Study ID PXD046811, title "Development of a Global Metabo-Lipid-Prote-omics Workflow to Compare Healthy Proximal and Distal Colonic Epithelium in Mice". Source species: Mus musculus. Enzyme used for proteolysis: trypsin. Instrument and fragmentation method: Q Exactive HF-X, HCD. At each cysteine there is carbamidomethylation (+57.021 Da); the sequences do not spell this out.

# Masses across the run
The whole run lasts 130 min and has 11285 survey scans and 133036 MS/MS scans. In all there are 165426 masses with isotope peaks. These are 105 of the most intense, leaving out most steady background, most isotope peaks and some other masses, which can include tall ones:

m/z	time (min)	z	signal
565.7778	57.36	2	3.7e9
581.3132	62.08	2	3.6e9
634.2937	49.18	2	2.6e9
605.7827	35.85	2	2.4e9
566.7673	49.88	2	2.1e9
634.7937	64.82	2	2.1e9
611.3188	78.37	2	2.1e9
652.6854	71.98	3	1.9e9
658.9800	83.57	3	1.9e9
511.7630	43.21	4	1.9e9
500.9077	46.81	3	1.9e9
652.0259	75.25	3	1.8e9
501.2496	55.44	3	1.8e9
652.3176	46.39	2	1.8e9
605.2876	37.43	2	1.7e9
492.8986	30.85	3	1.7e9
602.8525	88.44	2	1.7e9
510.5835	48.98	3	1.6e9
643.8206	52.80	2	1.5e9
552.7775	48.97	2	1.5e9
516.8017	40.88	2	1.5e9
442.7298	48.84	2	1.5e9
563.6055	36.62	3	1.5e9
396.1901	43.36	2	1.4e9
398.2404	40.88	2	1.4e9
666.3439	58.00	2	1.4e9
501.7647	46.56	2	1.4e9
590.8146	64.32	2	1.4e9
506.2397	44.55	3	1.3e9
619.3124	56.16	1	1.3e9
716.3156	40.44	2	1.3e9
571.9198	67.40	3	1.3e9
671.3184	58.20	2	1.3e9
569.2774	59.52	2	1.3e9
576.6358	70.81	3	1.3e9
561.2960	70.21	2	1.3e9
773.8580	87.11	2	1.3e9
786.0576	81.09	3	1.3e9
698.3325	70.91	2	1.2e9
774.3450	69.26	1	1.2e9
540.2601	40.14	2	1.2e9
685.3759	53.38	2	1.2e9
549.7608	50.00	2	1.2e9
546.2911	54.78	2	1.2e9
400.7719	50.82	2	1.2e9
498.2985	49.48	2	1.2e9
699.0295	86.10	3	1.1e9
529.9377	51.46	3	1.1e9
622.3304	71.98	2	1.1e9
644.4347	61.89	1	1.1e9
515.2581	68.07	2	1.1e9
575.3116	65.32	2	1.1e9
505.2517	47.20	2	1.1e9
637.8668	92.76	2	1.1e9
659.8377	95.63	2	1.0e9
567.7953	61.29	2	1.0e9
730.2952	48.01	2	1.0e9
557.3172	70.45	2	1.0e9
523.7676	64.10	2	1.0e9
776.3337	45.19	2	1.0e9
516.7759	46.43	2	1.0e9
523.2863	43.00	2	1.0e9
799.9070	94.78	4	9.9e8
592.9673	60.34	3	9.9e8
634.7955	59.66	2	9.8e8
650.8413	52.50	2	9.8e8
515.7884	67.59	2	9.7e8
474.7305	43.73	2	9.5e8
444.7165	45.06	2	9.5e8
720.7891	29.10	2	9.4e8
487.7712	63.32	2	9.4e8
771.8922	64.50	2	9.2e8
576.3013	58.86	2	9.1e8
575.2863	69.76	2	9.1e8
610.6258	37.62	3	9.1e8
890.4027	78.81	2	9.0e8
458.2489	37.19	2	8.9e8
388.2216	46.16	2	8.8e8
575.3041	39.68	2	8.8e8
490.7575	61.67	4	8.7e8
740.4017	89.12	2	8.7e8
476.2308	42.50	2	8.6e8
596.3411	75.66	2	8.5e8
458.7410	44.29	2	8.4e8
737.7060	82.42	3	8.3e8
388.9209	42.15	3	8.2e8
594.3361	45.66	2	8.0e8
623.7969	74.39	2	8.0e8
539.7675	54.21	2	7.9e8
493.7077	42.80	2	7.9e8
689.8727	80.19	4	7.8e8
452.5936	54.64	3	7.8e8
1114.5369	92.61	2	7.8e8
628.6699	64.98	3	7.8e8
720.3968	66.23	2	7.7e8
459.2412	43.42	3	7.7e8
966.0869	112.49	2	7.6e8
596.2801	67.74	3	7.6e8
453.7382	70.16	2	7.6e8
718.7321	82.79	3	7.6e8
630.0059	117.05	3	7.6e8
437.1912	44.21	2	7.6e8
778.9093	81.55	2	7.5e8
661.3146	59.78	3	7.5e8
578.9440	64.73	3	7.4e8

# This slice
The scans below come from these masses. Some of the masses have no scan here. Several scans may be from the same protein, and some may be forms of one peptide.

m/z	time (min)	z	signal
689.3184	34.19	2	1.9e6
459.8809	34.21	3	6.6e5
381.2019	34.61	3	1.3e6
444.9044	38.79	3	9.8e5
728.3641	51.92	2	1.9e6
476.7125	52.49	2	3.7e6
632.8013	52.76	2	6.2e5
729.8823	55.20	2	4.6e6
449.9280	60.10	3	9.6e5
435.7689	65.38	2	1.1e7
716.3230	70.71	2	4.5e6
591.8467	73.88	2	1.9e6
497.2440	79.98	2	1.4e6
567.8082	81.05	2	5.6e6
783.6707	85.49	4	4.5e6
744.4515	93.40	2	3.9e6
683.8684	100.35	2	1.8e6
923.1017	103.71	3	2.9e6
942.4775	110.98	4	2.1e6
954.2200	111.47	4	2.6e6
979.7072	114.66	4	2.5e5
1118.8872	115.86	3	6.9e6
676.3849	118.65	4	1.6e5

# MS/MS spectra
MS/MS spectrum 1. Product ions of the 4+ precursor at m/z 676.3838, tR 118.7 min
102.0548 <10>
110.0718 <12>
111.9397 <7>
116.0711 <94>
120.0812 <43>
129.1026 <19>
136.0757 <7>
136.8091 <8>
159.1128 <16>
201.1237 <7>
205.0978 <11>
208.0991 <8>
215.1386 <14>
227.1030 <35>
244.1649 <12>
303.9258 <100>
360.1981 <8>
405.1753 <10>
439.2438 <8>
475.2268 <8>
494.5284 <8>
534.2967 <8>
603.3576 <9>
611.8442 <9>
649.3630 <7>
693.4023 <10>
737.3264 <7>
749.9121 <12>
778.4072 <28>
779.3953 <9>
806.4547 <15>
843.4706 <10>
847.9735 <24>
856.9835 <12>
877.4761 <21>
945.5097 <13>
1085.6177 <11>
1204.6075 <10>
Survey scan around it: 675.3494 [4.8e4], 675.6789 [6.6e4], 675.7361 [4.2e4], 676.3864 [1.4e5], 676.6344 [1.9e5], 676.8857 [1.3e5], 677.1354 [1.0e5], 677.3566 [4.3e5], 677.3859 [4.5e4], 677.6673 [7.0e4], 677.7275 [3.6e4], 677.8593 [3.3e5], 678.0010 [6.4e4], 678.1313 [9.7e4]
ID: SSIDKNITLLHYLITIVENKYPK (confidence 90%)
Protein: Disheveled-associated activator of morphogenesis 1 (Daam1, Q8BPM0)
Interpreted peaks: 244.1649 is y(2) +PK; 649.3630 is y(5) +NKY; 778.4072 is y(6) +E; 877.4761 is y(7) +V; 439.2438 is y(7)++; 1085.6177 is b(10); 611.8442 is b(11)++ +H; 749.9121 is b(13)++ +YL; 806.4547 is b(14)++ +I; 856.9835 is b(15)++ +T; 129.1026 is y(1)-H2O; 847.9735 is b(15)-H2O++; 102.0548 is immonium E; 110.0718 is immonium H; 136.0757 is immonium Y

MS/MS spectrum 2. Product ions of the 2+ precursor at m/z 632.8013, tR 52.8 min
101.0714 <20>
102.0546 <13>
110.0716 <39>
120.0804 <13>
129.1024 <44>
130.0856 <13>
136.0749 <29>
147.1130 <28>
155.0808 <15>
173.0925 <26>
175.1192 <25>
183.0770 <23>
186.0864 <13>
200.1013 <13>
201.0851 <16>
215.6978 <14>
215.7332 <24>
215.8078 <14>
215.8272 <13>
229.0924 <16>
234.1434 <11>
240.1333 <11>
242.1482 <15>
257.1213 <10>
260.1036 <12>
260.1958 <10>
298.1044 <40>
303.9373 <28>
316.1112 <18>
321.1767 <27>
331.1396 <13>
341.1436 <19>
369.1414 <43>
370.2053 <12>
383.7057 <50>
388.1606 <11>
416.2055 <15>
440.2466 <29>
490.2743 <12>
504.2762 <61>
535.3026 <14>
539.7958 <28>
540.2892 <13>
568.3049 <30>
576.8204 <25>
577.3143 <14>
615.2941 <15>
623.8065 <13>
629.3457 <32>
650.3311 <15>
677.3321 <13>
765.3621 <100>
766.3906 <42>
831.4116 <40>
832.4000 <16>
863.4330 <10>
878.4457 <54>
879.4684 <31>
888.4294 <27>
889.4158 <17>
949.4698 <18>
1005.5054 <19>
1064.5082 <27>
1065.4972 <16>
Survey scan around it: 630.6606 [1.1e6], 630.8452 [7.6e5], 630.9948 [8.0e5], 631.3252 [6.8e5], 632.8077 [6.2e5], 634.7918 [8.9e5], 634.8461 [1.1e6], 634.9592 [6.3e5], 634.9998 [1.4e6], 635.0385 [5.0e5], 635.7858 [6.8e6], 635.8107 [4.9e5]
ID: EADAIDDTLSSK (confidence 99%)
Protein: Disheveled-associated activator of morphogenesis 1 (Daam1, Q8BPM0)
Interpreted peaks: 147.1130 is y(1) +K; 234.1434 is y(2) +S; 321.1767 is y(3) +S; 535.3026 is y(5) +TL; 650.3311 is y(6) +D; 765.3621 is y(7) +D; 878.4457 is y(8) +I; 949.4698 is y(9) +A; 1064.5082 is y(10) +D; 201.0851 is b(2) +EA; 316.1112 is b(3) +D; 129.1024 is y(1)-H2O; 130.0856 is y(1)-NH3; 183.0770 is b(2)-H2O; 298.1044 is b(3)-H2O; 369.1414 is b(4)-H2O; 102.0546 is a(1); 173.0925 is a(2)

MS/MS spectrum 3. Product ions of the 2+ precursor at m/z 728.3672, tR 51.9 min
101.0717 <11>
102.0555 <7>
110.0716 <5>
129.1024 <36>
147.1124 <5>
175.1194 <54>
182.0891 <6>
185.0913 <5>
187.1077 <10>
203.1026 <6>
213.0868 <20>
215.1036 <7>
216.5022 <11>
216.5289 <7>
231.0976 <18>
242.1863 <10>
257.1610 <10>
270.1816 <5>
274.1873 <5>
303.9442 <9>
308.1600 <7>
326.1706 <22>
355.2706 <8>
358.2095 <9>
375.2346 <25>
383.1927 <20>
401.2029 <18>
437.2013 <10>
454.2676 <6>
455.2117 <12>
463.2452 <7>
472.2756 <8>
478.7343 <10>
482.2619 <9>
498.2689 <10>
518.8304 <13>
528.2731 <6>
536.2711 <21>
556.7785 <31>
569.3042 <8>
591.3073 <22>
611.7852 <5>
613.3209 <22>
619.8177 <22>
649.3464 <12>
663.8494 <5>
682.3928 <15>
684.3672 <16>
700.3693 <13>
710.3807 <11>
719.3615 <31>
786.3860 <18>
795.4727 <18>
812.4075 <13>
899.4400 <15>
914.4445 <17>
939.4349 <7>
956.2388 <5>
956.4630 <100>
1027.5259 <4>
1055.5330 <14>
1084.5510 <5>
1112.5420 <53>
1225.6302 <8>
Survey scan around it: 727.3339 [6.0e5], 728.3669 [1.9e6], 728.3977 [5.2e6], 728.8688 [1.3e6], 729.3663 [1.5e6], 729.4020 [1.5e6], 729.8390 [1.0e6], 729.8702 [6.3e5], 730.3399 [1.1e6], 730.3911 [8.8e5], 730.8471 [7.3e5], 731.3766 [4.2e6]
ID: ETIGVGSYSVCKR (confidence 99%)
Protein: Ribosomal protein S6 kinase alpha-1 (Rps6ka1, P18653)
Interpreted peaks: 175.1194 is y(1) +R; 463.2452 is y(3) +CK; 649.3464 is y(5) +SV; 812.4075 is y(6) +Y; 899.4400 is y(7) +S; 956.4630 is y(8) +G; 478.7343 is y(8)++; 1055.5330 is y(9) +V; 528.2731 is y(9)++; 1112.5420 is y(10) +G; 556.7785 is y(10)++; 1225.6302 is y(11) +I; 613.3209 is y(11)++; 663.8494 is y(12)++ +T; 231.0976 is b(2) +ET; 401.2029 is b(4) +IG; 939.4349 is y(8)-NH3; 213.0868 is b(2)-H2O; 326.1706 is b(3)-H2O; 383.1927 is b(4)-H2O; 482.2619 is b(5)-H2O; 102.0555 is a(1); 203.1026 is a(2); 719.3615 is precursor-H2O++; 187.1077 is internal SV; 270.1816 is internal IGV; 437.2013 is internal SYSV
Another precursor seems to contribute: AFGPGLQGGNAGSPAR, charge 2, m/z 728.87; its peaks: 786.3860 is y(9); 914.4445 is y(10); 1027.5259 is y(11); 1084.5510 is y(12)

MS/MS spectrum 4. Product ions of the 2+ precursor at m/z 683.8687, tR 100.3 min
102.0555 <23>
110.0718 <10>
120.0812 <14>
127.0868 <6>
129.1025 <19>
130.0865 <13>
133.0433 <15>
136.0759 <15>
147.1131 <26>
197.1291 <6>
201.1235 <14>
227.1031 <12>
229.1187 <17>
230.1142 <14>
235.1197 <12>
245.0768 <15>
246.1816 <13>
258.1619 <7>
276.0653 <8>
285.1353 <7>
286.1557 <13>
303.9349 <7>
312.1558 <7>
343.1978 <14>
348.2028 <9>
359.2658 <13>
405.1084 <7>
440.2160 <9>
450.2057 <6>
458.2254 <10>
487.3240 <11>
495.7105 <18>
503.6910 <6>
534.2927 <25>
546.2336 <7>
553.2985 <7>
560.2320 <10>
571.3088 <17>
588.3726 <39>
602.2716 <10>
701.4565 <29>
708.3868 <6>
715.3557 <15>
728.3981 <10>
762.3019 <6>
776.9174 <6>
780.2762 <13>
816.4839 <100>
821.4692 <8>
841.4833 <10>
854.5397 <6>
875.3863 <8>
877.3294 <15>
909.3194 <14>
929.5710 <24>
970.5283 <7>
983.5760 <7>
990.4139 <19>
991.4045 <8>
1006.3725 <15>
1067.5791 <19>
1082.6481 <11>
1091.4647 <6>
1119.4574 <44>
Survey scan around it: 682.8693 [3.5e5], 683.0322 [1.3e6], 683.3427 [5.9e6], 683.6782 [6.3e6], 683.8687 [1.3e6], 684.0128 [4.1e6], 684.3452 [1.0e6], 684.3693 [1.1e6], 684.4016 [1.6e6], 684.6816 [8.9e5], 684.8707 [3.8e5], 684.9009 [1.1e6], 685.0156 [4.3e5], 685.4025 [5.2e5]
ID: ADLPEIFIASYK (confidence 90%)
Protein: Tubulointerstitial nephritis antigen-like (Tinag, Q9WUR0)
Interpreted peaks: 147.1131 is y(1) +K; 728.3981 is y(6); 841.4833 is y(7) +I; 1067.5791 is y(9) +PE; 534.2927 is y(9)++; 970.5283 is b(9); 129.1025 is y(1)-H2O; 130.0865 is y(1)-NH3; 102.0555 is immonium E; 120.0812 is immonium F; 136.0759 is immonium Y
Another precursor seems to contribute: IPHFGYCDEIDLTQLVK, charge 3, m/z 683.34; its peaks: 246.1816 is y(2); 348.2028 is b(3); 359.2658 is y(3); 487.3240 is y(4); 588.3726 is y(5); 701.4565 is y(6); 715.3557 is b(6); 816.4839 is y(7); 875.3863 is b(7); 929.5710 is y(8); 990.4139 is b(8); 1119.4574 is b(9)

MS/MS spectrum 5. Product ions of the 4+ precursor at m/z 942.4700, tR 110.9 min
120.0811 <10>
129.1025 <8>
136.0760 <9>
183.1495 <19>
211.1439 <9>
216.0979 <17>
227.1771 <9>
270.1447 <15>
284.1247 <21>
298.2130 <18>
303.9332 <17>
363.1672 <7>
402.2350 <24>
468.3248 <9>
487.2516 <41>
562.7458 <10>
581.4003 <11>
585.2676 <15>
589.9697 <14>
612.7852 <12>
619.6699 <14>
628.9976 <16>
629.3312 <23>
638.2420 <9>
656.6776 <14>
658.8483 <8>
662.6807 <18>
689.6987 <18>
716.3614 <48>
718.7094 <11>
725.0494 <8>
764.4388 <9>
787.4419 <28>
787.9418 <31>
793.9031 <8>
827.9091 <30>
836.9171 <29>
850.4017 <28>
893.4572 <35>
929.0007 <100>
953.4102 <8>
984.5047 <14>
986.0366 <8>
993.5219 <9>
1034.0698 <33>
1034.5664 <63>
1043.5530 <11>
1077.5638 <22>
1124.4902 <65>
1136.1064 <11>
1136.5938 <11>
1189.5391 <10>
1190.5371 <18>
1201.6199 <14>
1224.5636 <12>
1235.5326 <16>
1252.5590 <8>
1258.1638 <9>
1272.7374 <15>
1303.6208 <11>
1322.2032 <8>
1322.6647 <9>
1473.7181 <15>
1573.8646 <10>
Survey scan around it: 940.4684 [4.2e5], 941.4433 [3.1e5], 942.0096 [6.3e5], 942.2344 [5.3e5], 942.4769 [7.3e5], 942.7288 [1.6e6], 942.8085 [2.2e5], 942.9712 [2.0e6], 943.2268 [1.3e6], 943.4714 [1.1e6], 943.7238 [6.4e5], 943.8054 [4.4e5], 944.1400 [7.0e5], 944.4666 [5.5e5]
ID: RYCVRPNSGIIDPGSIVTVSVMLQPFDYDPNEK (confidence 90%)
Protein: Vesicle-associated membrane protein-associated protein A (Vapa, Q9WV55)
Interpreted peaks: 487.2516 is y(4); 1124.4902 is y(9); 562.7458 is y(9)++; 1252.5590 is y(10) +Q; 658.8483 is b(11)++; 716.3614 is b(12)++ +D; 836.9171 is b(15)++ +PGS; 893.4572 is b(16)++ +I; 628.9976 is b(17)+++ +V; 993.5219 is b(18)++ +T; 662.6807 is b(18)+++; 1136.1064 is b(21)++ +VSV; 1201.6199 is b(22)++ +M; 1258.1638 is b(23)++ +L; 1322.2032 is b(24)++ +Q; 129.1025 is y(1)-H2O; 1235.5326 is y(10)-NH3; 827.9091 is b(15)-H2O++; 984.5047 is b(18)-H2O++; 1077.5638 is b(20)-H2O++; 638.2420 is internal PFDYD; 120.0811 is immonium F; 136.0760 is immonium Y; 629.3312 is b(17)+++ isotope
Another precursor seems to contribute: SQGEKEMYTLGITNFPIPGEPGFPLNAIYAKPASK, charge 4, m/z 942.24; its peaks: 216.0979 is b(2); 402.2350 is y(4); 953.4102 is b(8); 1224.5636 is b(11); 1272.7374 is y(12)

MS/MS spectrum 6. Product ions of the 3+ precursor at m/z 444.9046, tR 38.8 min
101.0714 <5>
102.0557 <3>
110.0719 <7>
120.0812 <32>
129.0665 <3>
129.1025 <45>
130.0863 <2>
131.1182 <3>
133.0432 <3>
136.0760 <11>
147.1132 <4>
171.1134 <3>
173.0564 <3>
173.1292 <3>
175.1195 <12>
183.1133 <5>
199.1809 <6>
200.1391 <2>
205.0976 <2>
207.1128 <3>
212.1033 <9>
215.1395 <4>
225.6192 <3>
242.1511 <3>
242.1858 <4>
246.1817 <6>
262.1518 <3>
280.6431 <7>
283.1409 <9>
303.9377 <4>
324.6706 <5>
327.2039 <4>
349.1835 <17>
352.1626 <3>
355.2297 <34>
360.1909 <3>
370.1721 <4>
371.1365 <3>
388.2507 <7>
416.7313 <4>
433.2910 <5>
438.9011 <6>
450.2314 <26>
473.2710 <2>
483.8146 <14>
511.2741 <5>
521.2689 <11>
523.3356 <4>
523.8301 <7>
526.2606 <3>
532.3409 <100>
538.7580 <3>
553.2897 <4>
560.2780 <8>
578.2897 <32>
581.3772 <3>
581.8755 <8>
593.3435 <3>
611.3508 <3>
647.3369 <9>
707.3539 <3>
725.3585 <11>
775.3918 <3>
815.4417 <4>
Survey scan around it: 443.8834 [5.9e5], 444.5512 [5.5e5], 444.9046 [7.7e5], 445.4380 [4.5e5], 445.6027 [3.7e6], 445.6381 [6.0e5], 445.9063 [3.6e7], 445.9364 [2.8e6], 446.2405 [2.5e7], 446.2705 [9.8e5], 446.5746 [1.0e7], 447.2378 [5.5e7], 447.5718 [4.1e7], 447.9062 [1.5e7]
ID: QVCLLAHAHGAR (confidence 90%)
Protein: L-threonine aldolase (Tha1, Q6XPS7)
Interpreted peaks: 175.1195 is y(1) +R; 511.2741 is y(5); 324.6706 is y(6)++ +H; 360.1909 is y(7)++ +A; 416.7313 is y(8)++ +L; 473.2710 is y(9)++ +L; 553.2897 is y(10)++ +C; 371.1365 is b(3)-NH3; 101.0714 is a(1); 200.1391 is a(2); 438.9011 is precursor-H2O+++; 110.0719 is immonium H; 133.0432 is immonium C(cam)

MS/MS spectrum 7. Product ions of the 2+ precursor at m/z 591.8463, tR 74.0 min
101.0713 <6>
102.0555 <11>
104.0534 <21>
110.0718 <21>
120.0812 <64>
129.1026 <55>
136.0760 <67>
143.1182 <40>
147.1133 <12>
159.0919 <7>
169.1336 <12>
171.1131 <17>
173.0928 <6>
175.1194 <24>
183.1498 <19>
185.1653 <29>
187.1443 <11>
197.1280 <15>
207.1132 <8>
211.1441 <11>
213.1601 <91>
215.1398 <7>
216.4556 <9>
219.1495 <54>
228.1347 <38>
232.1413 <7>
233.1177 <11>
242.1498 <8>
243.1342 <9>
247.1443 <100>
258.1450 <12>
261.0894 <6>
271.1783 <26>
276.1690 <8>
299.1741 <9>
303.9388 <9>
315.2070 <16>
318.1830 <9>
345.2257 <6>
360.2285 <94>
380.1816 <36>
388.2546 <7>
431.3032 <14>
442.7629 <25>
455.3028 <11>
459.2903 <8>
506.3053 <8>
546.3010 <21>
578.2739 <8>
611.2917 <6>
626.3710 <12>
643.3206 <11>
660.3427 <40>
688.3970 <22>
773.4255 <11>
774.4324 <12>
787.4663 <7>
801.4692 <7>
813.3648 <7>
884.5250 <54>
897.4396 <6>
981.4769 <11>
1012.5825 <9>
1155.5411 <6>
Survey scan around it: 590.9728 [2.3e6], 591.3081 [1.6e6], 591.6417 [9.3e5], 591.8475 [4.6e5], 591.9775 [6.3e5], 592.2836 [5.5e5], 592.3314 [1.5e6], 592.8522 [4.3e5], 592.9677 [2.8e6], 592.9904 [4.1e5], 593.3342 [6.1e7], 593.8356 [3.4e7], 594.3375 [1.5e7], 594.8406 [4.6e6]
ID: GLGAPVGALVGGSK (confidence 90%)
Protein: L-threonine aldolase (Tha1, Q6XPS7)
Interpreted peaks: 147.1133 is y(1) +K; 688.3970 is y(8); 787.4663 is y(9) +V; 884.5250 is y(10) +P; 442.7629 is y(10)++; 1012.5825 is y(12) +GA; 171.1131 is b(2) +GL; 228.1347 is b(3) +G; 299.1741 is b(4) +A; 129.1026 is y(1)-H2O; 143.1182 is a(2); 271.1783 is a(4)
Another precursor seems to contribute: FKIEESYTLNSNLGR, charge 3, m/z 590.97; its peaks: 175.1194 is y(1); 232.1413 is y(2); 276.1690 is b(2); 345.2257 is y(3); 546.3010 is y(5); 660.3427 is y(6); 773.4255 is y(7); 897.4396 is b(7)

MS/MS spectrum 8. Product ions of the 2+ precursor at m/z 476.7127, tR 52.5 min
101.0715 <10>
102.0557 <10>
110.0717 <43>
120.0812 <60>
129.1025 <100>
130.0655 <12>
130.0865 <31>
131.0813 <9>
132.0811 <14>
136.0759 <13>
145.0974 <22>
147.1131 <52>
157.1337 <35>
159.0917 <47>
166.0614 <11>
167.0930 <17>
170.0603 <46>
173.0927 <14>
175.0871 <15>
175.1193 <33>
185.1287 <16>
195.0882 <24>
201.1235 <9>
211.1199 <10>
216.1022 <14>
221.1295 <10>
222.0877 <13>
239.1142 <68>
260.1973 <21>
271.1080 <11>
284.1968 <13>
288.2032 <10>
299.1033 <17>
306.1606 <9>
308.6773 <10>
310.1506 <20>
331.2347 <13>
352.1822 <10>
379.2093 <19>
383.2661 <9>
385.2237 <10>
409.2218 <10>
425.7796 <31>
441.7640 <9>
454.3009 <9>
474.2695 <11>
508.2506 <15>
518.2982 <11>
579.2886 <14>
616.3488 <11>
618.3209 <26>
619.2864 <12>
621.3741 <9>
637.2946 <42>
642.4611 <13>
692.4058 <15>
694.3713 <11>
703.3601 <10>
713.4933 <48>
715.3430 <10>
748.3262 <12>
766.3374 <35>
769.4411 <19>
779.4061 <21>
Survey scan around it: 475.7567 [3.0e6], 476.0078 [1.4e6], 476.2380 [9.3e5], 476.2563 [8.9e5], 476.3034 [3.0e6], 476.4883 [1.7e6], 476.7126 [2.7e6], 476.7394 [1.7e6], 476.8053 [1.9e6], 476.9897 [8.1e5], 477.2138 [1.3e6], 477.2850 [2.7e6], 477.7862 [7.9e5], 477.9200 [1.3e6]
ID: WEEEGFR (confidence 99%)
Protein: UDP-N-acetylhexosamine pyrophosphorylase-like protein 1 (Uap1l1, Q3TW96)
Interpreted peaks: 175.1193 is y(1) +R; 379.2093 is y(3) +GF; 508.2506 is y(4) +E; 637.2946 is y(5) +E; 766.3374 is y(6) +E; 619.2864 is y(5)-H2O; 748.3262 is y(6)-H2O; 102.0557 is immonium E; 120.0812 is immonium F; 159.0917 is immonium W
Another precursor seems to contribute: THAVLVALK, charge 2, m/z 476.30; its peaks: 147.1131 is y(1); 239.1142 is b(2); 260.1973 is y(2); 310.1506 is b(3); 331.2347 is y(3); 409.2218 is b(4); 621.3741 is b(6); 692.4058 is b(7); 713.4933 is y(7)

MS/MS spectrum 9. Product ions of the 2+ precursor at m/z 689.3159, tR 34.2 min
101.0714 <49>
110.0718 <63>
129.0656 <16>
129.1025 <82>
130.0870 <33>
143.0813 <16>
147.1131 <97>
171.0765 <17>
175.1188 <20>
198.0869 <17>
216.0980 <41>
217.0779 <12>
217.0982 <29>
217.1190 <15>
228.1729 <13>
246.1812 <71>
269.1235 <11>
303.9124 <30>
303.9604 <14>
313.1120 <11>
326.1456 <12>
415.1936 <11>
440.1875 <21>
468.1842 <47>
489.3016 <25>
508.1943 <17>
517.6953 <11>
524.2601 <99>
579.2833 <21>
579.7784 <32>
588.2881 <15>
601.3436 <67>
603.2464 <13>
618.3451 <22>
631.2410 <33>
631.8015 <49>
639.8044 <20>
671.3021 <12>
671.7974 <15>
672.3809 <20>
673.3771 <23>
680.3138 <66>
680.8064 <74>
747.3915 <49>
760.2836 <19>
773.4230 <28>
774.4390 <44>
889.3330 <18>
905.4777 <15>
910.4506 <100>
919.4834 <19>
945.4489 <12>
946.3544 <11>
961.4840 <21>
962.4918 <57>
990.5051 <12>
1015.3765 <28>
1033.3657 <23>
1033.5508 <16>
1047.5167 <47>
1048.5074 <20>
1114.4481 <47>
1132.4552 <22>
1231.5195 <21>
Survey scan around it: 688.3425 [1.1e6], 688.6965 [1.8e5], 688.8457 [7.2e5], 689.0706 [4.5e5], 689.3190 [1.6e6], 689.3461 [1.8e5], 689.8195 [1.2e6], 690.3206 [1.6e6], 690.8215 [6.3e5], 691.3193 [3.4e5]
ID: DSQHYEEGSVVK (confidence 99%)
Protein: Tubulointerstitial nephritis antigen-like (Tinag, Q9WUR0)
Interpreted peaks: 147.1131 is y(1) +K; 246.1812 is y(2) +V; 489.3016 is y(5) +GSV; 618.3451 is y(6) +E; 747.3915 is y(7) +E; 910.4506 is y(8) +Y; 1047.5167 is y(9) +H; 524.2601 is y(9)++; 588.2881 is y(10)++ +Q; 631.8015 is y(11)++ +S; 468.1842 is b(4); 631.2410 is b(5) +Y; 760.2836 is b(6) +E; 889.3330 is b(7) +E; 946.3544 is b(8) +G; 1132.4552 is b(10) +SV; 1231.5195 is b(11) +V; 129.1025 is y(1)-H2O; 130.0870 is y(1)-NH3; 228.1729 is y(2)-H2O; 579.2833 is y(10)-H2O++; 579.7784 is y(10)-NH3++; 313.1120 is b(3)-H2O; 1015.3765 is b(9)-H2O; 508.1943 is b(9)-H2O++; 1114.4481 is b(10)-H2O; 440.1875 is a(4); 680.3138 is precursor-H2O++; 680.8064 is precursor-NH3++; 198.0869 is internal SQ-H2O; 216.0980 is internal SQ; 101.0714 is immonium Q; 110.0718 is immonium H

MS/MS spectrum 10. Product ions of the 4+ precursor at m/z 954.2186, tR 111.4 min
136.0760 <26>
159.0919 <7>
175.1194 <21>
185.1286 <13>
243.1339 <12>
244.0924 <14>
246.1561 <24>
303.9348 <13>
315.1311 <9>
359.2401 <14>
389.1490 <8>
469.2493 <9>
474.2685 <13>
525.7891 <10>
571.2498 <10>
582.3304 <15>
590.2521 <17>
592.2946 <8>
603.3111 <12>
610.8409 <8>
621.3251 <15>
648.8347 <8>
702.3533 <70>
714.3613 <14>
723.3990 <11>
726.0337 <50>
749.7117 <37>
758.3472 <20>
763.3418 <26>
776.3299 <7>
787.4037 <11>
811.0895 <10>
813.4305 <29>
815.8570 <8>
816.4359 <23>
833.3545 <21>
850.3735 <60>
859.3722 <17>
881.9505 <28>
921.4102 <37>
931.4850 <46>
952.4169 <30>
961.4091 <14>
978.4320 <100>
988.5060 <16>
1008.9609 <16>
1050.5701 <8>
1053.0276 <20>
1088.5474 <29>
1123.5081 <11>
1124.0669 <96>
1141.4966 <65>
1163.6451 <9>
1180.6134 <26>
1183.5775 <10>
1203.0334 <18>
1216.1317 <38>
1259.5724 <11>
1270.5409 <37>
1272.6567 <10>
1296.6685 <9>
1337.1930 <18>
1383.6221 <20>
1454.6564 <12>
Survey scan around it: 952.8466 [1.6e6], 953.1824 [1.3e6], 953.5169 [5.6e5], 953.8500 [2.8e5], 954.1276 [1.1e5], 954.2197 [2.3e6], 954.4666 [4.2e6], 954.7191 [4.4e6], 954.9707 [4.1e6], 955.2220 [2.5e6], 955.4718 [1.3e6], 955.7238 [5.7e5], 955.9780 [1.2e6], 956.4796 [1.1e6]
ID: STDRVLGAHILGPGAGEMVNEAALALEYGASCEDIAR (confidence 99%)
Protein: Dihydrolipoyl dehydrogenase, mitochondrial (Dld, O08749)
Interpreted peaks: 175.1194 is y(1) +R; 246.1561 is y(2) +A; 359.2401 is y(3) +I; 474.2685 is y(4) +D; 603.3111 is y(5) +E; 763.3418 is y(6) +C; 850.3735 is y(7) +S; 921.4102 is y(8) +A; 978.4320 is y(9) +G; 1141.4966 is y(10) +Y; 571.2498 is y(10)++; 1270.5409 is y(11) +E; 1383.6221 is y(12) +L; 1454.6564 is y(13) +A; 469.2493 is b(9)++; 1050.5701 is b(10) +I; 525.7891 is b(10)++; 1163.6451 is b(11) +L; 582.3304 is b(11)++; 610.8409 is b(12)++ +G; 723.3990 is b(15)++ +PGA; 816.4359 is b(17)++ +GE; 881.9505 is b(18)++ +M; 931.4850 is b(19)++ +V; 621.3251 is b(19)+++; 988.5060 is b(20)++ +N; 1053.0276 is b(21)++ +E; 702.3533 is b(21)+++; 1088.5474 is b(22)++ +A; 726.0337 is b(22)+++; 1124.0669 is b(23)++ +A; 749.7117 is b(23)+++; 1180.6134 is b(24)++ +L; 787.4037 is b(24)+++; 1216.1317 is b(25)++ +A; 811.0895 is b(25)+++; 1272.6567 is b(26)++ +L; 1337.1930 is b(27)++ +E; 833.3545 is y(7)-NH3; 961.4091 is y(9)-NH3; 185.1286 is internal AL; 243.1339 is internal LE; 244.0924 is internal NE; 315.1311 is internal NEA; 389.1490 is internal AGEM; 136.0760 is immonium Y
Another precursor seems to contribute: IMRPTDVPDTGLLCDLLWSDPDKDVQGWGENDR, charge 4, m/z 954.21; its peaks: 590.2521 is y(5); 714.3613 is b(6); 776.3299 is y(6); 813.4305 is b(7); 1183.5775 is b(11); 1296.6685 is b(12)

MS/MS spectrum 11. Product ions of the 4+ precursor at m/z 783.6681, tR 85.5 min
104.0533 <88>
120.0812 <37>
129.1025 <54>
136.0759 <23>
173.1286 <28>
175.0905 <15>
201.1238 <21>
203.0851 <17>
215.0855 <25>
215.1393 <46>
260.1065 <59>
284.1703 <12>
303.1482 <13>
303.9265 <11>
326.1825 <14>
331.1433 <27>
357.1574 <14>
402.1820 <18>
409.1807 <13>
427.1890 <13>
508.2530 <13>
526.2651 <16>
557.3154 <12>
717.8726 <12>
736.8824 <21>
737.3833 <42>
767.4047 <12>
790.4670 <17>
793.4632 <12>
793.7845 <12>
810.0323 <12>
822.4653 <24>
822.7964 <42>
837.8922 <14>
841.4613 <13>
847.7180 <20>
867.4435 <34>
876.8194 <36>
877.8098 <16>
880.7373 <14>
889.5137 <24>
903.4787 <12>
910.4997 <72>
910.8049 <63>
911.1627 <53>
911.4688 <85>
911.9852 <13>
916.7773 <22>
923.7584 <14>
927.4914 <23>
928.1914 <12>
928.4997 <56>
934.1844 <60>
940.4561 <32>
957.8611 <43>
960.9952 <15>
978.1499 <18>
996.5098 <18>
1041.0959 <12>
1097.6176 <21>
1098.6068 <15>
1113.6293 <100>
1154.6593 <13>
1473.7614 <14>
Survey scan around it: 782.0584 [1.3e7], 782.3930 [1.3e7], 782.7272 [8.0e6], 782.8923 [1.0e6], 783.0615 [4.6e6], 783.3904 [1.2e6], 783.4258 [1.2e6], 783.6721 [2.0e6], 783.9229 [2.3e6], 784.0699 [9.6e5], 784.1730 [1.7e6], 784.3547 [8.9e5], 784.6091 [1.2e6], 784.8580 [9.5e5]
ID: GAMAATYSALNSSKPTPQLKPIESSILAQR isolated at M+1 (confidence 60%); alternatively GAMAATYSALN[Deamidated]SSKPTPQLKPIESSILAQR (confidence 20%)
Protein: Ribosomal protein S6 kinase alpha-1 (Rps6ka1, P18653), if the peptide is right
Interpreted peaks, taking the likeliest candidate: 903.4787 is y(8); 1113.6293 is y(10) +PI; 557.3154 is y(10)++; 790.4670 is y(14)++; 889.5137 is y(16)++ +PT; 1097.6176 is y(20)++; 793.4632 is y(22)+++ +AL; 822.4653 is y(23)+++ +S; 876.8194 is y(24)+++ +Y; 910.4997 is y(25)+++ +T; 934.1844 is y(26)+++ +A; 957.8611 is y(27)+++ +A; 260.1065 is b(3) +GAM; 331.1433 is b(4) +A; 402.1820 is b(5) +A; 303.1482 is a(4); 104.0533 is immonium M; 136.0759 is immonium Y; 822.7964 is y(23)+++ isotope

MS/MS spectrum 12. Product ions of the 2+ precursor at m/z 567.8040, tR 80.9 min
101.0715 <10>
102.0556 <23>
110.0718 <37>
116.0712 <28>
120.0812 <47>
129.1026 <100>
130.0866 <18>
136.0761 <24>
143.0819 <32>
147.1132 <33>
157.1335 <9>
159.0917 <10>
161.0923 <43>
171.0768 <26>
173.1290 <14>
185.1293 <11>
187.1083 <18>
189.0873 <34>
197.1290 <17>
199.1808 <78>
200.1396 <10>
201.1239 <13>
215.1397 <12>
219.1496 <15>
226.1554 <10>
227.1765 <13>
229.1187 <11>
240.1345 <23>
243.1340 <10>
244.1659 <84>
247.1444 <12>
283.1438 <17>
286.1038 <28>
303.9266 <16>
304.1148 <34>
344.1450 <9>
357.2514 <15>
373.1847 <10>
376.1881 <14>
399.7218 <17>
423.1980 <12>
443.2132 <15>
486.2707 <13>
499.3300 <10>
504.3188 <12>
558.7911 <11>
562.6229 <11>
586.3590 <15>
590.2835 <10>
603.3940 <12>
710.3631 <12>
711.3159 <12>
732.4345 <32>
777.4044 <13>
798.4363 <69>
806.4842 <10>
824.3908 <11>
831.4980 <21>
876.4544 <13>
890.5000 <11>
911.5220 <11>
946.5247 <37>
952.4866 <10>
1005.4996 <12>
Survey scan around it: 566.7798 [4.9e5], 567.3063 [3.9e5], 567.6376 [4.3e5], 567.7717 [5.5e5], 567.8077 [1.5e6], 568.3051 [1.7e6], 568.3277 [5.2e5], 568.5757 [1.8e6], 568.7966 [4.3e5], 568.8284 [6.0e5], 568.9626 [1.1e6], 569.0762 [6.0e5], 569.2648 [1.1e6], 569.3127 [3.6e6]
ID: STDVEVFLPK (confidence 99%)
Protein: Leukocyte elastase inhibitor (Serpinb9, O08797)
Interpreted peaks: 147.1132 is y(1) +K; 244.1659 is y(2) +P; 357.2514 is y(3) +L; 504.3188 is y(4) +F; 603.3940 is y(5) +V; 732.4345 is y(6) +E; 831.4980 is y(7) +V; 946.5247 is y(8) +D; 189.0873 is b(2) +ST; 304.1148 is b(3) +D; 129.1026 is y(1)-H2O; 130.0866 is y(1)-NH3; 226.1554 is y(2)-H2O; 586.3590 is y(5)-NH3; 171.0768 is b(2)-H2O; 286.1038 is b(3)-H2O; 161.0923 is a(2); 344.1450 is internal DVE; 376.1881 is internal EVF; 443.2132 is internal DVEV; 102.0556 is immonium E; 120.0812 is immonium F

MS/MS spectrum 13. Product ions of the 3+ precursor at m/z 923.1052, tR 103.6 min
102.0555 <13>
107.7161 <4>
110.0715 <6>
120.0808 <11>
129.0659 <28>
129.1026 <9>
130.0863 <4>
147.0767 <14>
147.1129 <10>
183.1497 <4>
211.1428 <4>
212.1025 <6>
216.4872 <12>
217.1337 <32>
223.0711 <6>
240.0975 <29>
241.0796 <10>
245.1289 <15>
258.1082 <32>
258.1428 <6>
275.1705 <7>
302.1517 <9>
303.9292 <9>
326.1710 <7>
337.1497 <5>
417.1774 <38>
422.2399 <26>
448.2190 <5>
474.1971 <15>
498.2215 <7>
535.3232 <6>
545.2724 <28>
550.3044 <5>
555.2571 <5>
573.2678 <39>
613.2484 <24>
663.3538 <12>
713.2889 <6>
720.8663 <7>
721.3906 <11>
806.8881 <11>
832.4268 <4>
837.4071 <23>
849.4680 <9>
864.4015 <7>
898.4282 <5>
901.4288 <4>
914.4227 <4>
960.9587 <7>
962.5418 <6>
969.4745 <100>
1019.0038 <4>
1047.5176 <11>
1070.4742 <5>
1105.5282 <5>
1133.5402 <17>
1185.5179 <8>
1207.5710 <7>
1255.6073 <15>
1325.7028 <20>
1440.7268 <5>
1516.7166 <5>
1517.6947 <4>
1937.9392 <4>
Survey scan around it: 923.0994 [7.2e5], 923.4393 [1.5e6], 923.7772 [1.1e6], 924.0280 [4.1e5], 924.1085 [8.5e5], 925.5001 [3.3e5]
ID: EQPFGDGVPLDGDDPEHIQWIFQK (confidence 99%)
Protein: NEDD8-activating enzyme E1 catalytic subunit (Uba3, Q8C878)
Interpreted peaks: 147.1129 is y(1) +K; 275.1705 is y(2) +Q; 422.2399 is y(3) +F; 535.3232 is y(4) +I; 849.4680 is y(6) +QW; 962.5418 is y(7) +I; 550.3044 is y(8)++ +H; 1325.7028 is y(10) +PE; 663.3538 is y(10)++; 1440.7268 is y(11) +D; 720.8663 is y(11)++; 806.8881 is y(13)++ +GD; 864.4015 is y(14)++ +D; 1937.9392 is y(16) +PL; 969.4745 is y(16)++; 1019.0038 is y(17)++ +V; 1047.5176 is y(18)++ +G; 1133.5402 is y(20)++ +GD; 1255.6073 is y(22)++ +PF; 837.4071 is y(22)+++; 258.1082 is b(2) +EQ; 129.1026 is y(1)-H2O; 130.0863 is y(1)-NH3; 258.1428 is y(2)-NH3; 832.4268 is y(6)-NH3; 960.9587 is y(16)-NH3++; 240.0975 is b(2)-H2O; 241.0796 is b(2)-NH3; 337.1497 is b(3)-H2O; 713.2889 is b(7)-H2O; 102.0555 is a(1); 183.1497 is internal PL-CO; 211.1428 is internal PL; 217.1337 is internal PF-CO; 245.1289 is internal PF; 302.1517 is internal PFG; 326.1710 is internal PLD; 417.1774 is internal PFGD; 474.1971 is internal PFGDG; 498.2215 is internal PLDGD; 573.2678 is internal PFGDGV; 613.2484 is internal PLDGDD; 110.0715 is immonium H; 120.0808 is immonium F

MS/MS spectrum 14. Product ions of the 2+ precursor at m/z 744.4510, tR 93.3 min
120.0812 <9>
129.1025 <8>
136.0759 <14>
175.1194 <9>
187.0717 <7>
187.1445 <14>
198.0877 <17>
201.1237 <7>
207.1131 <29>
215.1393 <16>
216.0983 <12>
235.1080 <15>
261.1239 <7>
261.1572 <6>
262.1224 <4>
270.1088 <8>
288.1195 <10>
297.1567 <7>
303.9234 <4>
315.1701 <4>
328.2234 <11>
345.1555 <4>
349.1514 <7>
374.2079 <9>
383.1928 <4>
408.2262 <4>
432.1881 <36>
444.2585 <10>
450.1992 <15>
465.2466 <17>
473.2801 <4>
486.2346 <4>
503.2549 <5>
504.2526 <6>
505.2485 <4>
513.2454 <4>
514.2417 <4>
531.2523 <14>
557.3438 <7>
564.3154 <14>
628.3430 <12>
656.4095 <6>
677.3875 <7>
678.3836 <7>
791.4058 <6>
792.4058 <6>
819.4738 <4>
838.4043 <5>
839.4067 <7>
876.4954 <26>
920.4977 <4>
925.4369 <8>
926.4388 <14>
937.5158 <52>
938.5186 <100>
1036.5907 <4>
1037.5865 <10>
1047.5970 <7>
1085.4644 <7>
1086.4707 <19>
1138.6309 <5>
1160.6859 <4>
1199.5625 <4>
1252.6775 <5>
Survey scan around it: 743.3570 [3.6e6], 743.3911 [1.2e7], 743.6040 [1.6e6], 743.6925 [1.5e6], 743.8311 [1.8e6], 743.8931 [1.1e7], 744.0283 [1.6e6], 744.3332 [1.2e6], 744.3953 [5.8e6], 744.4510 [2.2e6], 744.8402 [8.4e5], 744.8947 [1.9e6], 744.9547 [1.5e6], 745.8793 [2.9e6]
ID: TLLLHPAIFGLHR (confidence 90%)
Protein: Cystic fibrosis transmembrane conductance regulator (Cftr, P26361)
Interpreted peaks: 175.1194 is y(1) +R; 1047.5970 is y(9); 215.1393 is b(2) +TL; 328.2234 is b(3) +L; 187.1445 is a(2); 120.0812 is immonium F
Another precursor seems to contribute: GETLCSGFCLWR, charge 2, m/z 743.33; its peaks: 187.0717 is b(2); 288.1195 is b(3); 838.4043 is y(6); 925.4369 is y(7); 1085.4644 is y(8)

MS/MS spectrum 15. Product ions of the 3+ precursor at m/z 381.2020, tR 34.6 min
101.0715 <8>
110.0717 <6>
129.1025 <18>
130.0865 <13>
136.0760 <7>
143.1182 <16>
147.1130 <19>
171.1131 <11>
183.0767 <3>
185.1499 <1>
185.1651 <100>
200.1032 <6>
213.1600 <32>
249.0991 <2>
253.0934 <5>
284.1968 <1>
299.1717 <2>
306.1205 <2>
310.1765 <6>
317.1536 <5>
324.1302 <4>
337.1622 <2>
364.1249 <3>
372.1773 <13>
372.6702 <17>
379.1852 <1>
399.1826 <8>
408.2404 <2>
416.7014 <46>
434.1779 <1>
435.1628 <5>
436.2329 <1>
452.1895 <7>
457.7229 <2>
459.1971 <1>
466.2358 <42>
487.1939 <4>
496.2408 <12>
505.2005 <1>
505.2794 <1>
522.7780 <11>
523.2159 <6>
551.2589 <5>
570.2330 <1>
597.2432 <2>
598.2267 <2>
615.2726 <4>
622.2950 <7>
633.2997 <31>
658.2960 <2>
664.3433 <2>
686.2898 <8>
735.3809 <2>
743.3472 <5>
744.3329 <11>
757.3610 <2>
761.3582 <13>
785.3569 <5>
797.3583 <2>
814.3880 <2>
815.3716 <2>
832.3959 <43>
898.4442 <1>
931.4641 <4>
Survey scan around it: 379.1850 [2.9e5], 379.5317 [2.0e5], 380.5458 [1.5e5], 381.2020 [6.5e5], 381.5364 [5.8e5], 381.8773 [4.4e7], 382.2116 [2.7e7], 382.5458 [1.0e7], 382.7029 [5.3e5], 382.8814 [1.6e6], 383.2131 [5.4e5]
ID: GKWHQPFNK (confidence 85%)
Protein: Leukocyte elastase inhibitor (Serpinb9, O08797)
Interpreted peaks: 147.1130 is y(1) +K; 505.2794 is y(4) +PFN; 129.1025 is y(1)-H2O; 130.0865 is y(1)-NH3; 101.0715 is immonium Q; 110.0717 is immonium H
Another precursor seems to contribute: VLVAQHDAYK, charge 3, m/z 381.88; its peaks: 213.1600 is b(2); 310.1765 is y(2); 496.2408 is y(4); 633.2997 is y(5); 761.3582 is y(6); 832.3959 is y(7); 931.4641 is y(8)

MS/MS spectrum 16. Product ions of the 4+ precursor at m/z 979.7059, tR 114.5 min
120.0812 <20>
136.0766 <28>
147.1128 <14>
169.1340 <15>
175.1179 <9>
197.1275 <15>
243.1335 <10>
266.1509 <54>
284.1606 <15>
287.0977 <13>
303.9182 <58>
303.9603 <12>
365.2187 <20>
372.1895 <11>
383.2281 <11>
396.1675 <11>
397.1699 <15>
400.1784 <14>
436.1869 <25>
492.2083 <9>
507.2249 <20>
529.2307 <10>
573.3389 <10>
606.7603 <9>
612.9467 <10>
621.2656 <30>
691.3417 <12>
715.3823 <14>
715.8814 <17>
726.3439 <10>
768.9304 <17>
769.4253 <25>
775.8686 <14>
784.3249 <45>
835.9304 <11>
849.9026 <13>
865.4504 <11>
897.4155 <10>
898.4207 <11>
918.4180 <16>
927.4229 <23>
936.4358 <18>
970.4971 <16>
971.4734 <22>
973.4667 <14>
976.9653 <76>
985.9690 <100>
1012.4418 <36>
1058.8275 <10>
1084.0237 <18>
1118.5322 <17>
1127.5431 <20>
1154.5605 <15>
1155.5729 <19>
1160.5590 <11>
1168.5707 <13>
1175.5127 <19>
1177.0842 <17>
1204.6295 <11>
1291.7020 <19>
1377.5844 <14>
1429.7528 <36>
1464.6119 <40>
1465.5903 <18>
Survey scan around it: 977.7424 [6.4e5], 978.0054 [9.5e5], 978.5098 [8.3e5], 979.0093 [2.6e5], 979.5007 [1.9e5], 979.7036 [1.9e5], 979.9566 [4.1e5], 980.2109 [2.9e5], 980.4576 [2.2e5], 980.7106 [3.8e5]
ID: DHEKDAFEHIVTQFSSVPVSVVSDSYDIYNACEK (confidence 90%)
Protein: Nicotinamide phosphoribosyltransferase (Nampt, Q99KQ4)
Interpreted peaks: 147.1128 is y(1) +K; 436.1869 is y(3) +CE; 507.2249 is y(4) +A; 621.2656 is y(5) +N; 784.3249 is y(6) +Y; 897.4155 is y(7) +I; 1012.4418 is y(8) +D; 1175.5127 is y(9) +Y; 1377.5844 is y(11) +DS; 1464.6119 is y(12) +S; 775.8686 is b(13)++; 936.4358 is b(16)++ +FSS; 985.9690 is b(17)++ +V; 1084.0237 is b(19)++ +PV; 1127.5431 is b(20)++ +S; 1177.0842 is b(21)++ +V; 927.4229 is b(16)-H2O++; 976.9653 is b(17)-H2O++; 1118.5322 is b(20)-H2O++; 1168.5707 is b(21)-NH3++; 169.1340 is internal VP-CO; 197.1275 is internal VP; 266.1509 is internal SVP-H2O; 284.1606 is internal SVP; 383.2281 is internal SVPV; 120.0812 is immonium F; 136.0766 is immonium Y; 898.4207 is y(7) isotope

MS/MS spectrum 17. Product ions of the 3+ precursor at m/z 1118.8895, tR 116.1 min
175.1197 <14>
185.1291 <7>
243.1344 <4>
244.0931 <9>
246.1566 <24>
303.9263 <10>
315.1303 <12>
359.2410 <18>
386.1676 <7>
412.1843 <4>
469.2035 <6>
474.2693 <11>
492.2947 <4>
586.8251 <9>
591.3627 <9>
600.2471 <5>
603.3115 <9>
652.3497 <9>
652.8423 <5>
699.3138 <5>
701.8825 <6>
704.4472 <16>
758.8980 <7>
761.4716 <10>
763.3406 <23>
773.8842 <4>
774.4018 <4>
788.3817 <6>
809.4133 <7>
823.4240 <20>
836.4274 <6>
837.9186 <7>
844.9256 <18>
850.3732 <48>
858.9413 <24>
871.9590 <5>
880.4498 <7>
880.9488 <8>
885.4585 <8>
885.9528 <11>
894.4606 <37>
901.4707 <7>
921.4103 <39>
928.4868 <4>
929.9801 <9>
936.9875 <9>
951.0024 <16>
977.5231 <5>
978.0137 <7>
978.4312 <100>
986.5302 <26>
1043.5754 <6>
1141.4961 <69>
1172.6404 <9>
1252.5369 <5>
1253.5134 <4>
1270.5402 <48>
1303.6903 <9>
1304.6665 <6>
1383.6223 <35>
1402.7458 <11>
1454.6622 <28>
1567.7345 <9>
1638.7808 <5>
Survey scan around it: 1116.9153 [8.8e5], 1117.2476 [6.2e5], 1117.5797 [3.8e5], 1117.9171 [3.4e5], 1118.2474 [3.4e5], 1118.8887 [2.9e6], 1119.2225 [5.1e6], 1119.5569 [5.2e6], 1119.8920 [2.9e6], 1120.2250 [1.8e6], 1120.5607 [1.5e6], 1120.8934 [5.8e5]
Against scan 10, the neutral mass is about 459.20 Da lighter. Shared peaks include scan 10's y(6), y(7), y(8), y(9), y(10), y(11), y(12) and y(13). Shifted by that mass, divided by the ion's charge: scan 10's b(10) to 591.3627 (b(6) here), b(11) to 704.4472 (b(7) here), b(17)++ to 586.8251 (b(13)++ here), b(18)++ to 652.3497 (b(14)++ here), b(19)++ to 701.8825 (b(15)++ here).
ID: VLGAHILGPGAGEMVNEAALALEYGASCEDIAR (confidence 99%)
Protein: Dihydrolipoyl dehydrogenase, mitochondrial (Dld, O08749)
Interpreted peaks: 175.1197 is y(1) +R; 246.1566 is y(2) +A; 359.2410 is y(3) +I; 474.2693 is y(4) +D; 603.3115 is y(5) +E; 763.3406 is y(6) +C; 850.3732 is y(7) +S; 921.4103 is y(8) +A; 978.4312 is y(9) +G; 1141.4961 is y(10) +Y; 1270.5402 is y(11) +E; 1383.6223 is y(12) +L; 1454.6622 is y(13) +A; 1567.7345 is y(14) +L; 1638.7808 is y(15) +A; 591.3627 is b(6); 704.4472 is b(7) +L; 761.4716 is b(8) +G; 1172.6404 is b(13); 586.8251 is b(13)++; 1303.6903 is b(14) +M; 652.3497 is b(14)++; 1402.7458 is b(15) +V; 701.8825 is b(15)++; 758.8980 is b(16)++ +N; 823.4240 is b(17)++ +E; 858.9413 is b(18)++ +A; 894.4606 is b(19)++ +A; 951.0024 is b(20)++ +L; 986.5302 is b(21)++ +A; 1252.5369 is y(11)-H2O; 1253.5134 is y(11)-NH3; 885.4585 is b(19)-H2O++; 885.9528 is b(19)-NH3++; 977.5231 is b(21)-H2O++; 978.0137 is b(21)-NH3++; 185.1291 is internal AL; 243.1344 is internal LE; 244.0931 is internal NE; 315.1303 is internal NEA; 386.1676 is internal NEAA; 412.1843 is internal PGAGE

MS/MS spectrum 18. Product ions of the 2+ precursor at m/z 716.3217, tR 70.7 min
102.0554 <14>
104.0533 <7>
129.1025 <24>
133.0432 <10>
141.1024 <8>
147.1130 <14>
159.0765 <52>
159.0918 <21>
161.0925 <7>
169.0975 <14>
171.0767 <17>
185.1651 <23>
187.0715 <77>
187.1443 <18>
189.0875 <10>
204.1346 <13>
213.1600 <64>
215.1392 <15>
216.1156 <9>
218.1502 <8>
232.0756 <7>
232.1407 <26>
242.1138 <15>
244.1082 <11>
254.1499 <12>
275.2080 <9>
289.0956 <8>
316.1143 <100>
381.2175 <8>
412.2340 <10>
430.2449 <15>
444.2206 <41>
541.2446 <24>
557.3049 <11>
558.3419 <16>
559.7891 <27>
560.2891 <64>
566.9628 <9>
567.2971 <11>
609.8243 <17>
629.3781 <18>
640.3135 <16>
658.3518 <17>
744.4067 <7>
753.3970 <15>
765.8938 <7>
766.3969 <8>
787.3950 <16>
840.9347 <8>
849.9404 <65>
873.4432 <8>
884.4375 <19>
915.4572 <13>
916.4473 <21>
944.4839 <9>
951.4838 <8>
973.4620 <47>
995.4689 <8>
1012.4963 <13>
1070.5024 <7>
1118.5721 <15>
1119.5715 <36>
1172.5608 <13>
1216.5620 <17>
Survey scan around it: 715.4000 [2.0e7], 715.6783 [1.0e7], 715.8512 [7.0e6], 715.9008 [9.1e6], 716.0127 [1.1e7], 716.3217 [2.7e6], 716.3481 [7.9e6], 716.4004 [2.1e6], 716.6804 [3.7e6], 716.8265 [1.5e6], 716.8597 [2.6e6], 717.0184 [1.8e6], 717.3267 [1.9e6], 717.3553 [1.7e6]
ID: STACQMLVCYAK (confidence 90%)
Protein: Importin-5 (Ipo5, Q8BKC5)
Interpreted peaks: 147.1130 is y(1) +K; 218.1502 is y(2) +A; 381.2175 is y(3) +Y; 541.2446 is y(4) +C; 640.3135 is y(5) +V; 753.3970 is y(6) +L; 884.4375 is y(7) +M; 1012.4963 is y(8) +Q; 189.0875 is b(2) +ST; 129.1025 is y(1)-H2O; 995.4689 is y(8)-NH3; 171.0767 is b(2)-H2O; 242.1138 is b(3)-H2O; 161.0925 is a(2); 104.0533 is immonium M; 133.0432 is immonium C(cam)
Another precursor seems to contribute: DAEMPATEKDLAEDAPWKK, charge 3, m/z 715.68; its peaks: 187.0715 is b(2); 275.2080 is y(2); 316.1143 is b(3); 558.3419 is y(4); 629.3781 is y(5); 744.4067 is y(6); 873.4432 is y(7); 944.4839 is y(8)

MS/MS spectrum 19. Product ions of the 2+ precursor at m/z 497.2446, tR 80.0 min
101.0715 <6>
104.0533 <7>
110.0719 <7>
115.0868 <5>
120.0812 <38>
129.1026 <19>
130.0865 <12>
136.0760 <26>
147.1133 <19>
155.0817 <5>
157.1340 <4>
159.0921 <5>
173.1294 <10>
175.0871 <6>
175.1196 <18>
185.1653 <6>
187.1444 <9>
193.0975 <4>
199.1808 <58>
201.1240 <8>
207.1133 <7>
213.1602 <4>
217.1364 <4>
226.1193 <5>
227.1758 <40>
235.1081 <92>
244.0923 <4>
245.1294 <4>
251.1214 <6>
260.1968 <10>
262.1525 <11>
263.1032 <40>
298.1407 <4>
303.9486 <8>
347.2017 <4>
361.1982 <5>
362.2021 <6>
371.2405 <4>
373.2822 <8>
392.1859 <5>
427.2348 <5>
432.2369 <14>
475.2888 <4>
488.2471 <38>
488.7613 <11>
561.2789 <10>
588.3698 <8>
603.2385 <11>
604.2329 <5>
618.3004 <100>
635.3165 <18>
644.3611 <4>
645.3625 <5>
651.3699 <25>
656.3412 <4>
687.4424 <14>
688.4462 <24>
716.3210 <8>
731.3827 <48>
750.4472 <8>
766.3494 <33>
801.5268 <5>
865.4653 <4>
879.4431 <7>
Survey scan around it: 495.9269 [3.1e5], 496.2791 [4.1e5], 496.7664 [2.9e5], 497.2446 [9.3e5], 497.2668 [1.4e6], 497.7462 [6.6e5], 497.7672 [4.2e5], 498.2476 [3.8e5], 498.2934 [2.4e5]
ID: DFIGEAWR (confidence 99%)
Protein: L-threonine aldolase (Tha1, Q6XPS7)
Interpreted peaks: 175.1196 is y(1) +R; 361.1982 is y(2) +W; 432.2369 is y(3) +A; 561.2789 is y(4) +E; 618.3004 is y(5) +G; 731.3827 is y(6) +I; 263.1032 is b(2) +DF; 235.1081 is a(2); 120.0812 is immonium F; 159.0921 is immonium W

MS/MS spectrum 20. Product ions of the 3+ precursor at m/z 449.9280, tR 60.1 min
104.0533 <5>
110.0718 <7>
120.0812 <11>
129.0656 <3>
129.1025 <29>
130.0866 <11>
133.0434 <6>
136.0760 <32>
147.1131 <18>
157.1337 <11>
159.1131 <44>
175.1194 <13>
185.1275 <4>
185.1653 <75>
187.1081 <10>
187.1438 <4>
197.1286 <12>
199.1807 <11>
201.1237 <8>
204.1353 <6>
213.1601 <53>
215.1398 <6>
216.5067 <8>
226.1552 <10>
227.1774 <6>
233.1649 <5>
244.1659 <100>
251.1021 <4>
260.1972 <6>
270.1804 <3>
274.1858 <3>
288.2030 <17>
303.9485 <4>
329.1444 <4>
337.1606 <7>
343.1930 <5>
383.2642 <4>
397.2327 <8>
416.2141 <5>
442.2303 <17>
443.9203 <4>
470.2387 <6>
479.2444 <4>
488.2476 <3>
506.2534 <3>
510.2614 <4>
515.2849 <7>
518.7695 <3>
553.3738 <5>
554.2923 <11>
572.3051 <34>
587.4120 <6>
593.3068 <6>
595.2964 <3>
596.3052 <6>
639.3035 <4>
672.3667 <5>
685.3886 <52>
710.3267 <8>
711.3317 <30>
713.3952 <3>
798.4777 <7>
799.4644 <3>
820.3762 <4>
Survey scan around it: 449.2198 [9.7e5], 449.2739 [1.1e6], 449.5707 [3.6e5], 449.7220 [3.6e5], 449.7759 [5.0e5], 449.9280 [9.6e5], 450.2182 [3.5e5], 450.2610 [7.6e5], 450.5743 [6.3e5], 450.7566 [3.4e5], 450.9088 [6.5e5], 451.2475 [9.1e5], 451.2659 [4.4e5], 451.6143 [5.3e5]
ID: DRKETMTLILK (confidence 90%)
Protein: Ribosomal protein S6 kinase alpha-1 (Rps6ka1, P18653)
Interpreted peaks: 147.1131 is y(1) +K; 260.1972 is y(2) +L; 187.1438 is y(3)++ +I; 587.4120 is y(5) +TL; 488.2476 is b(8)++; 129.1025 is y(1)-H2O; 130.0866 is y(1)-NH3; 479.2444 is b(8)-H2O++; 443.9203 is precursor-H2O+++; 104.0533 is immonium M
Another precursor seems to contribute: VLLGVGDPK, charge 2, m/z 449.28; its peaks: 213.1601 is b(2); 244.1659 is y(2); 383.2642 is b(4); 416.2141 is y(4); 515.2849 is y(5); 572.3051 is y(6); 685.3886 is y(7)

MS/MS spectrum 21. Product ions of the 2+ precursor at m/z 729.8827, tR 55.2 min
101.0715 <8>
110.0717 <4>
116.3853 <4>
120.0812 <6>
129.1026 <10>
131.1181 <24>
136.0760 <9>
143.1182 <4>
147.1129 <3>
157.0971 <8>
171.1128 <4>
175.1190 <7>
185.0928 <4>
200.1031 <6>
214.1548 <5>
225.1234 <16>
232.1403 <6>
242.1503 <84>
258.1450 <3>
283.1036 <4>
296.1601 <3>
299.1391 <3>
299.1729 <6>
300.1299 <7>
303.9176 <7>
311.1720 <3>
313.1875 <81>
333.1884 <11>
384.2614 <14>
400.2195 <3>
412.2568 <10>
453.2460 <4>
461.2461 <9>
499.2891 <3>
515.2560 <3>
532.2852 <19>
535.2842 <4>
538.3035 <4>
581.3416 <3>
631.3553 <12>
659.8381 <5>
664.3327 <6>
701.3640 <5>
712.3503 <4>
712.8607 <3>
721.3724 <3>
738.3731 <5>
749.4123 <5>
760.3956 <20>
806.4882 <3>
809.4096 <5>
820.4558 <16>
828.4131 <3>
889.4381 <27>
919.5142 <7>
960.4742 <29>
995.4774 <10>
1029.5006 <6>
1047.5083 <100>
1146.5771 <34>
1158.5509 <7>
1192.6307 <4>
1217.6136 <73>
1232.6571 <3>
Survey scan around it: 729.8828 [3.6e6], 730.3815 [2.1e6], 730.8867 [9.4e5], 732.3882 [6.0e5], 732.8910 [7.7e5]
ID: LQAVSAEEVAQTGR (confidence 99%)
Protein: L-threonine aldolase (Tha1, Q6XPS7)
Interpreted peaks: 175.1190 is y(1) +R; 232.1403 is y(2) +G; 333.1884 is y(3) +T; 461.2461 is y(4) +Q; 532.2852 is y(5) +A; 631.3553 is y(6) +V; 760.3956 is y(7) +E; 889.4381 is y(8) +E; 960.4742 is y(9) +A; 1047.5083 is y(10) +S; 1146.5771 is y(11) +V; 1217.6136 is y(12) +A; 242.1503 is b(2) +LQ; 313.1875 is b(3) +A; 412.2568 is b(4) +V; 499.2891 is b(5) +S; 828.4131 is b(8) +AEE; 515.2560 is y(5)-NH3; 1029.5006 is y(10)-H2O; 664.3327 is y(13)-H2O++; 225.1234 is b(2)-NH3; 296.1601 is b(3)-NH3; 214.1548 is a(2); 384.2614 is a(4); 721.3724 is precursor-NH3++; 143.1182 is internal AV-CO; 171.1128 is internal AV; 200.1031 is internal QA; 258.1450 is internal AVS; 299.1729 is internal QAV; 400.2195 is internal VAQT; 101.0715 is immonium Q

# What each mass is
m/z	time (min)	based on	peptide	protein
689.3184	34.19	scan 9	DSQHYEEGSVVK	Tinag
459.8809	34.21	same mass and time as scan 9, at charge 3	DSQHYEEGSVVK	Tinag
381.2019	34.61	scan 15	GKWHQPFNK	Serpinb9
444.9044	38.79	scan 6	QVCLLAHAHGAR	Tha1
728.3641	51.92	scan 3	ETIGVGSYSVCKR	Rps6ka1
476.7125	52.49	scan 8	WEEEGFR	Uap1l1
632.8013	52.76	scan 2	EADAIDDTLSSK	Daam1
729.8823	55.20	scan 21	LQAVSAEEVAQTGR	Tha1
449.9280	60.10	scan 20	DRKETMTLILK	Rps6ka1
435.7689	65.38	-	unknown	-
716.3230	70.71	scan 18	STACQMLVCYAK	Ipo5
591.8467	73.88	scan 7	GLGAPVGALVGGSK	Tha1
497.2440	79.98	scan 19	DFIGEAWR	Tha1
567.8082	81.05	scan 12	STDVEVFLPK	Serpinb9
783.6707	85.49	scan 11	GAMAATYSALNSSKPTPQLKPIESSILAQR isolated at M+1 (uncertain)	Rps6ka1, if the peptide is right
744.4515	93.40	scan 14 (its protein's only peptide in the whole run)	TLLLHPAIFGLHR	Cftr (rests on one peptide)
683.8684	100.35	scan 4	ADLPEIFIASYK	Tinag
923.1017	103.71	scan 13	EQPFGDGVPLDGDDPEHIQWIFQK	Uba3
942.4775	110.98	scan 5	RYCVRPNSGIIDPGSIVTVSVMLQPFDYDPNEK	Vapa
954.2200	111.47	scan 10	STDRVLGAHILGPGAGEMVNEAALALEYGASCEDIAR	Dld
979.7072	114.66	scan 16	DHEKDAFEHIVTQFSSVPVSVVSDSYDIYNACEK	Nampt
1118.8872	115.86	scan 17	VLGAHILGPGAGEMVNEAALALEYGASCEDIAR	Dld
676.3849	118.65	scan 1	SSIDKNITLLHYLITIVENKYPK	Daam1

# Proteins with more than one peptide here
- Scans 1 and 2: 2 peptides of Disheveled-associated activator of morphogenesis 1 (Daam1, Q8BPM0). These scans cover residues 667-678 and 847-869 of its 1077 residues.
- Scans 3 and 20: 2 peptides of Ribosomal protein S6 kinase alpha-1 (Rps6ka1, P18653). These scans cover residues 255-265 and 411-423 of its 724 residues. Scan 11 may belong here too.
- Scans 4 and 9: 2 peptides of Tubulointerstitial nephritis antigen-like (Tinag, Q9WUR0). These scans cover residues 122-133 and 214-225 of its 475 residues.
- Scans 6, 7, 19 and 21: 4 peptides of L-threonine aldolase (Tha1, Q6XPS7). These scans cover residues 196-207, 243-264 and 344-357 of its 400 residues.
- Scans 10 and 17: 2 peptides of Dihydrolipoyl dehydrogenase, mitochondrial (Dld, O08749). These scans cover residues 446-482 of its 509 residues.
- Scans 12 and 15: 2 peptides of Leukocyte elastase inhibitor (Serpinb9, O08797). These scans cover residues 169-177 and 262-271 of its 374 residues.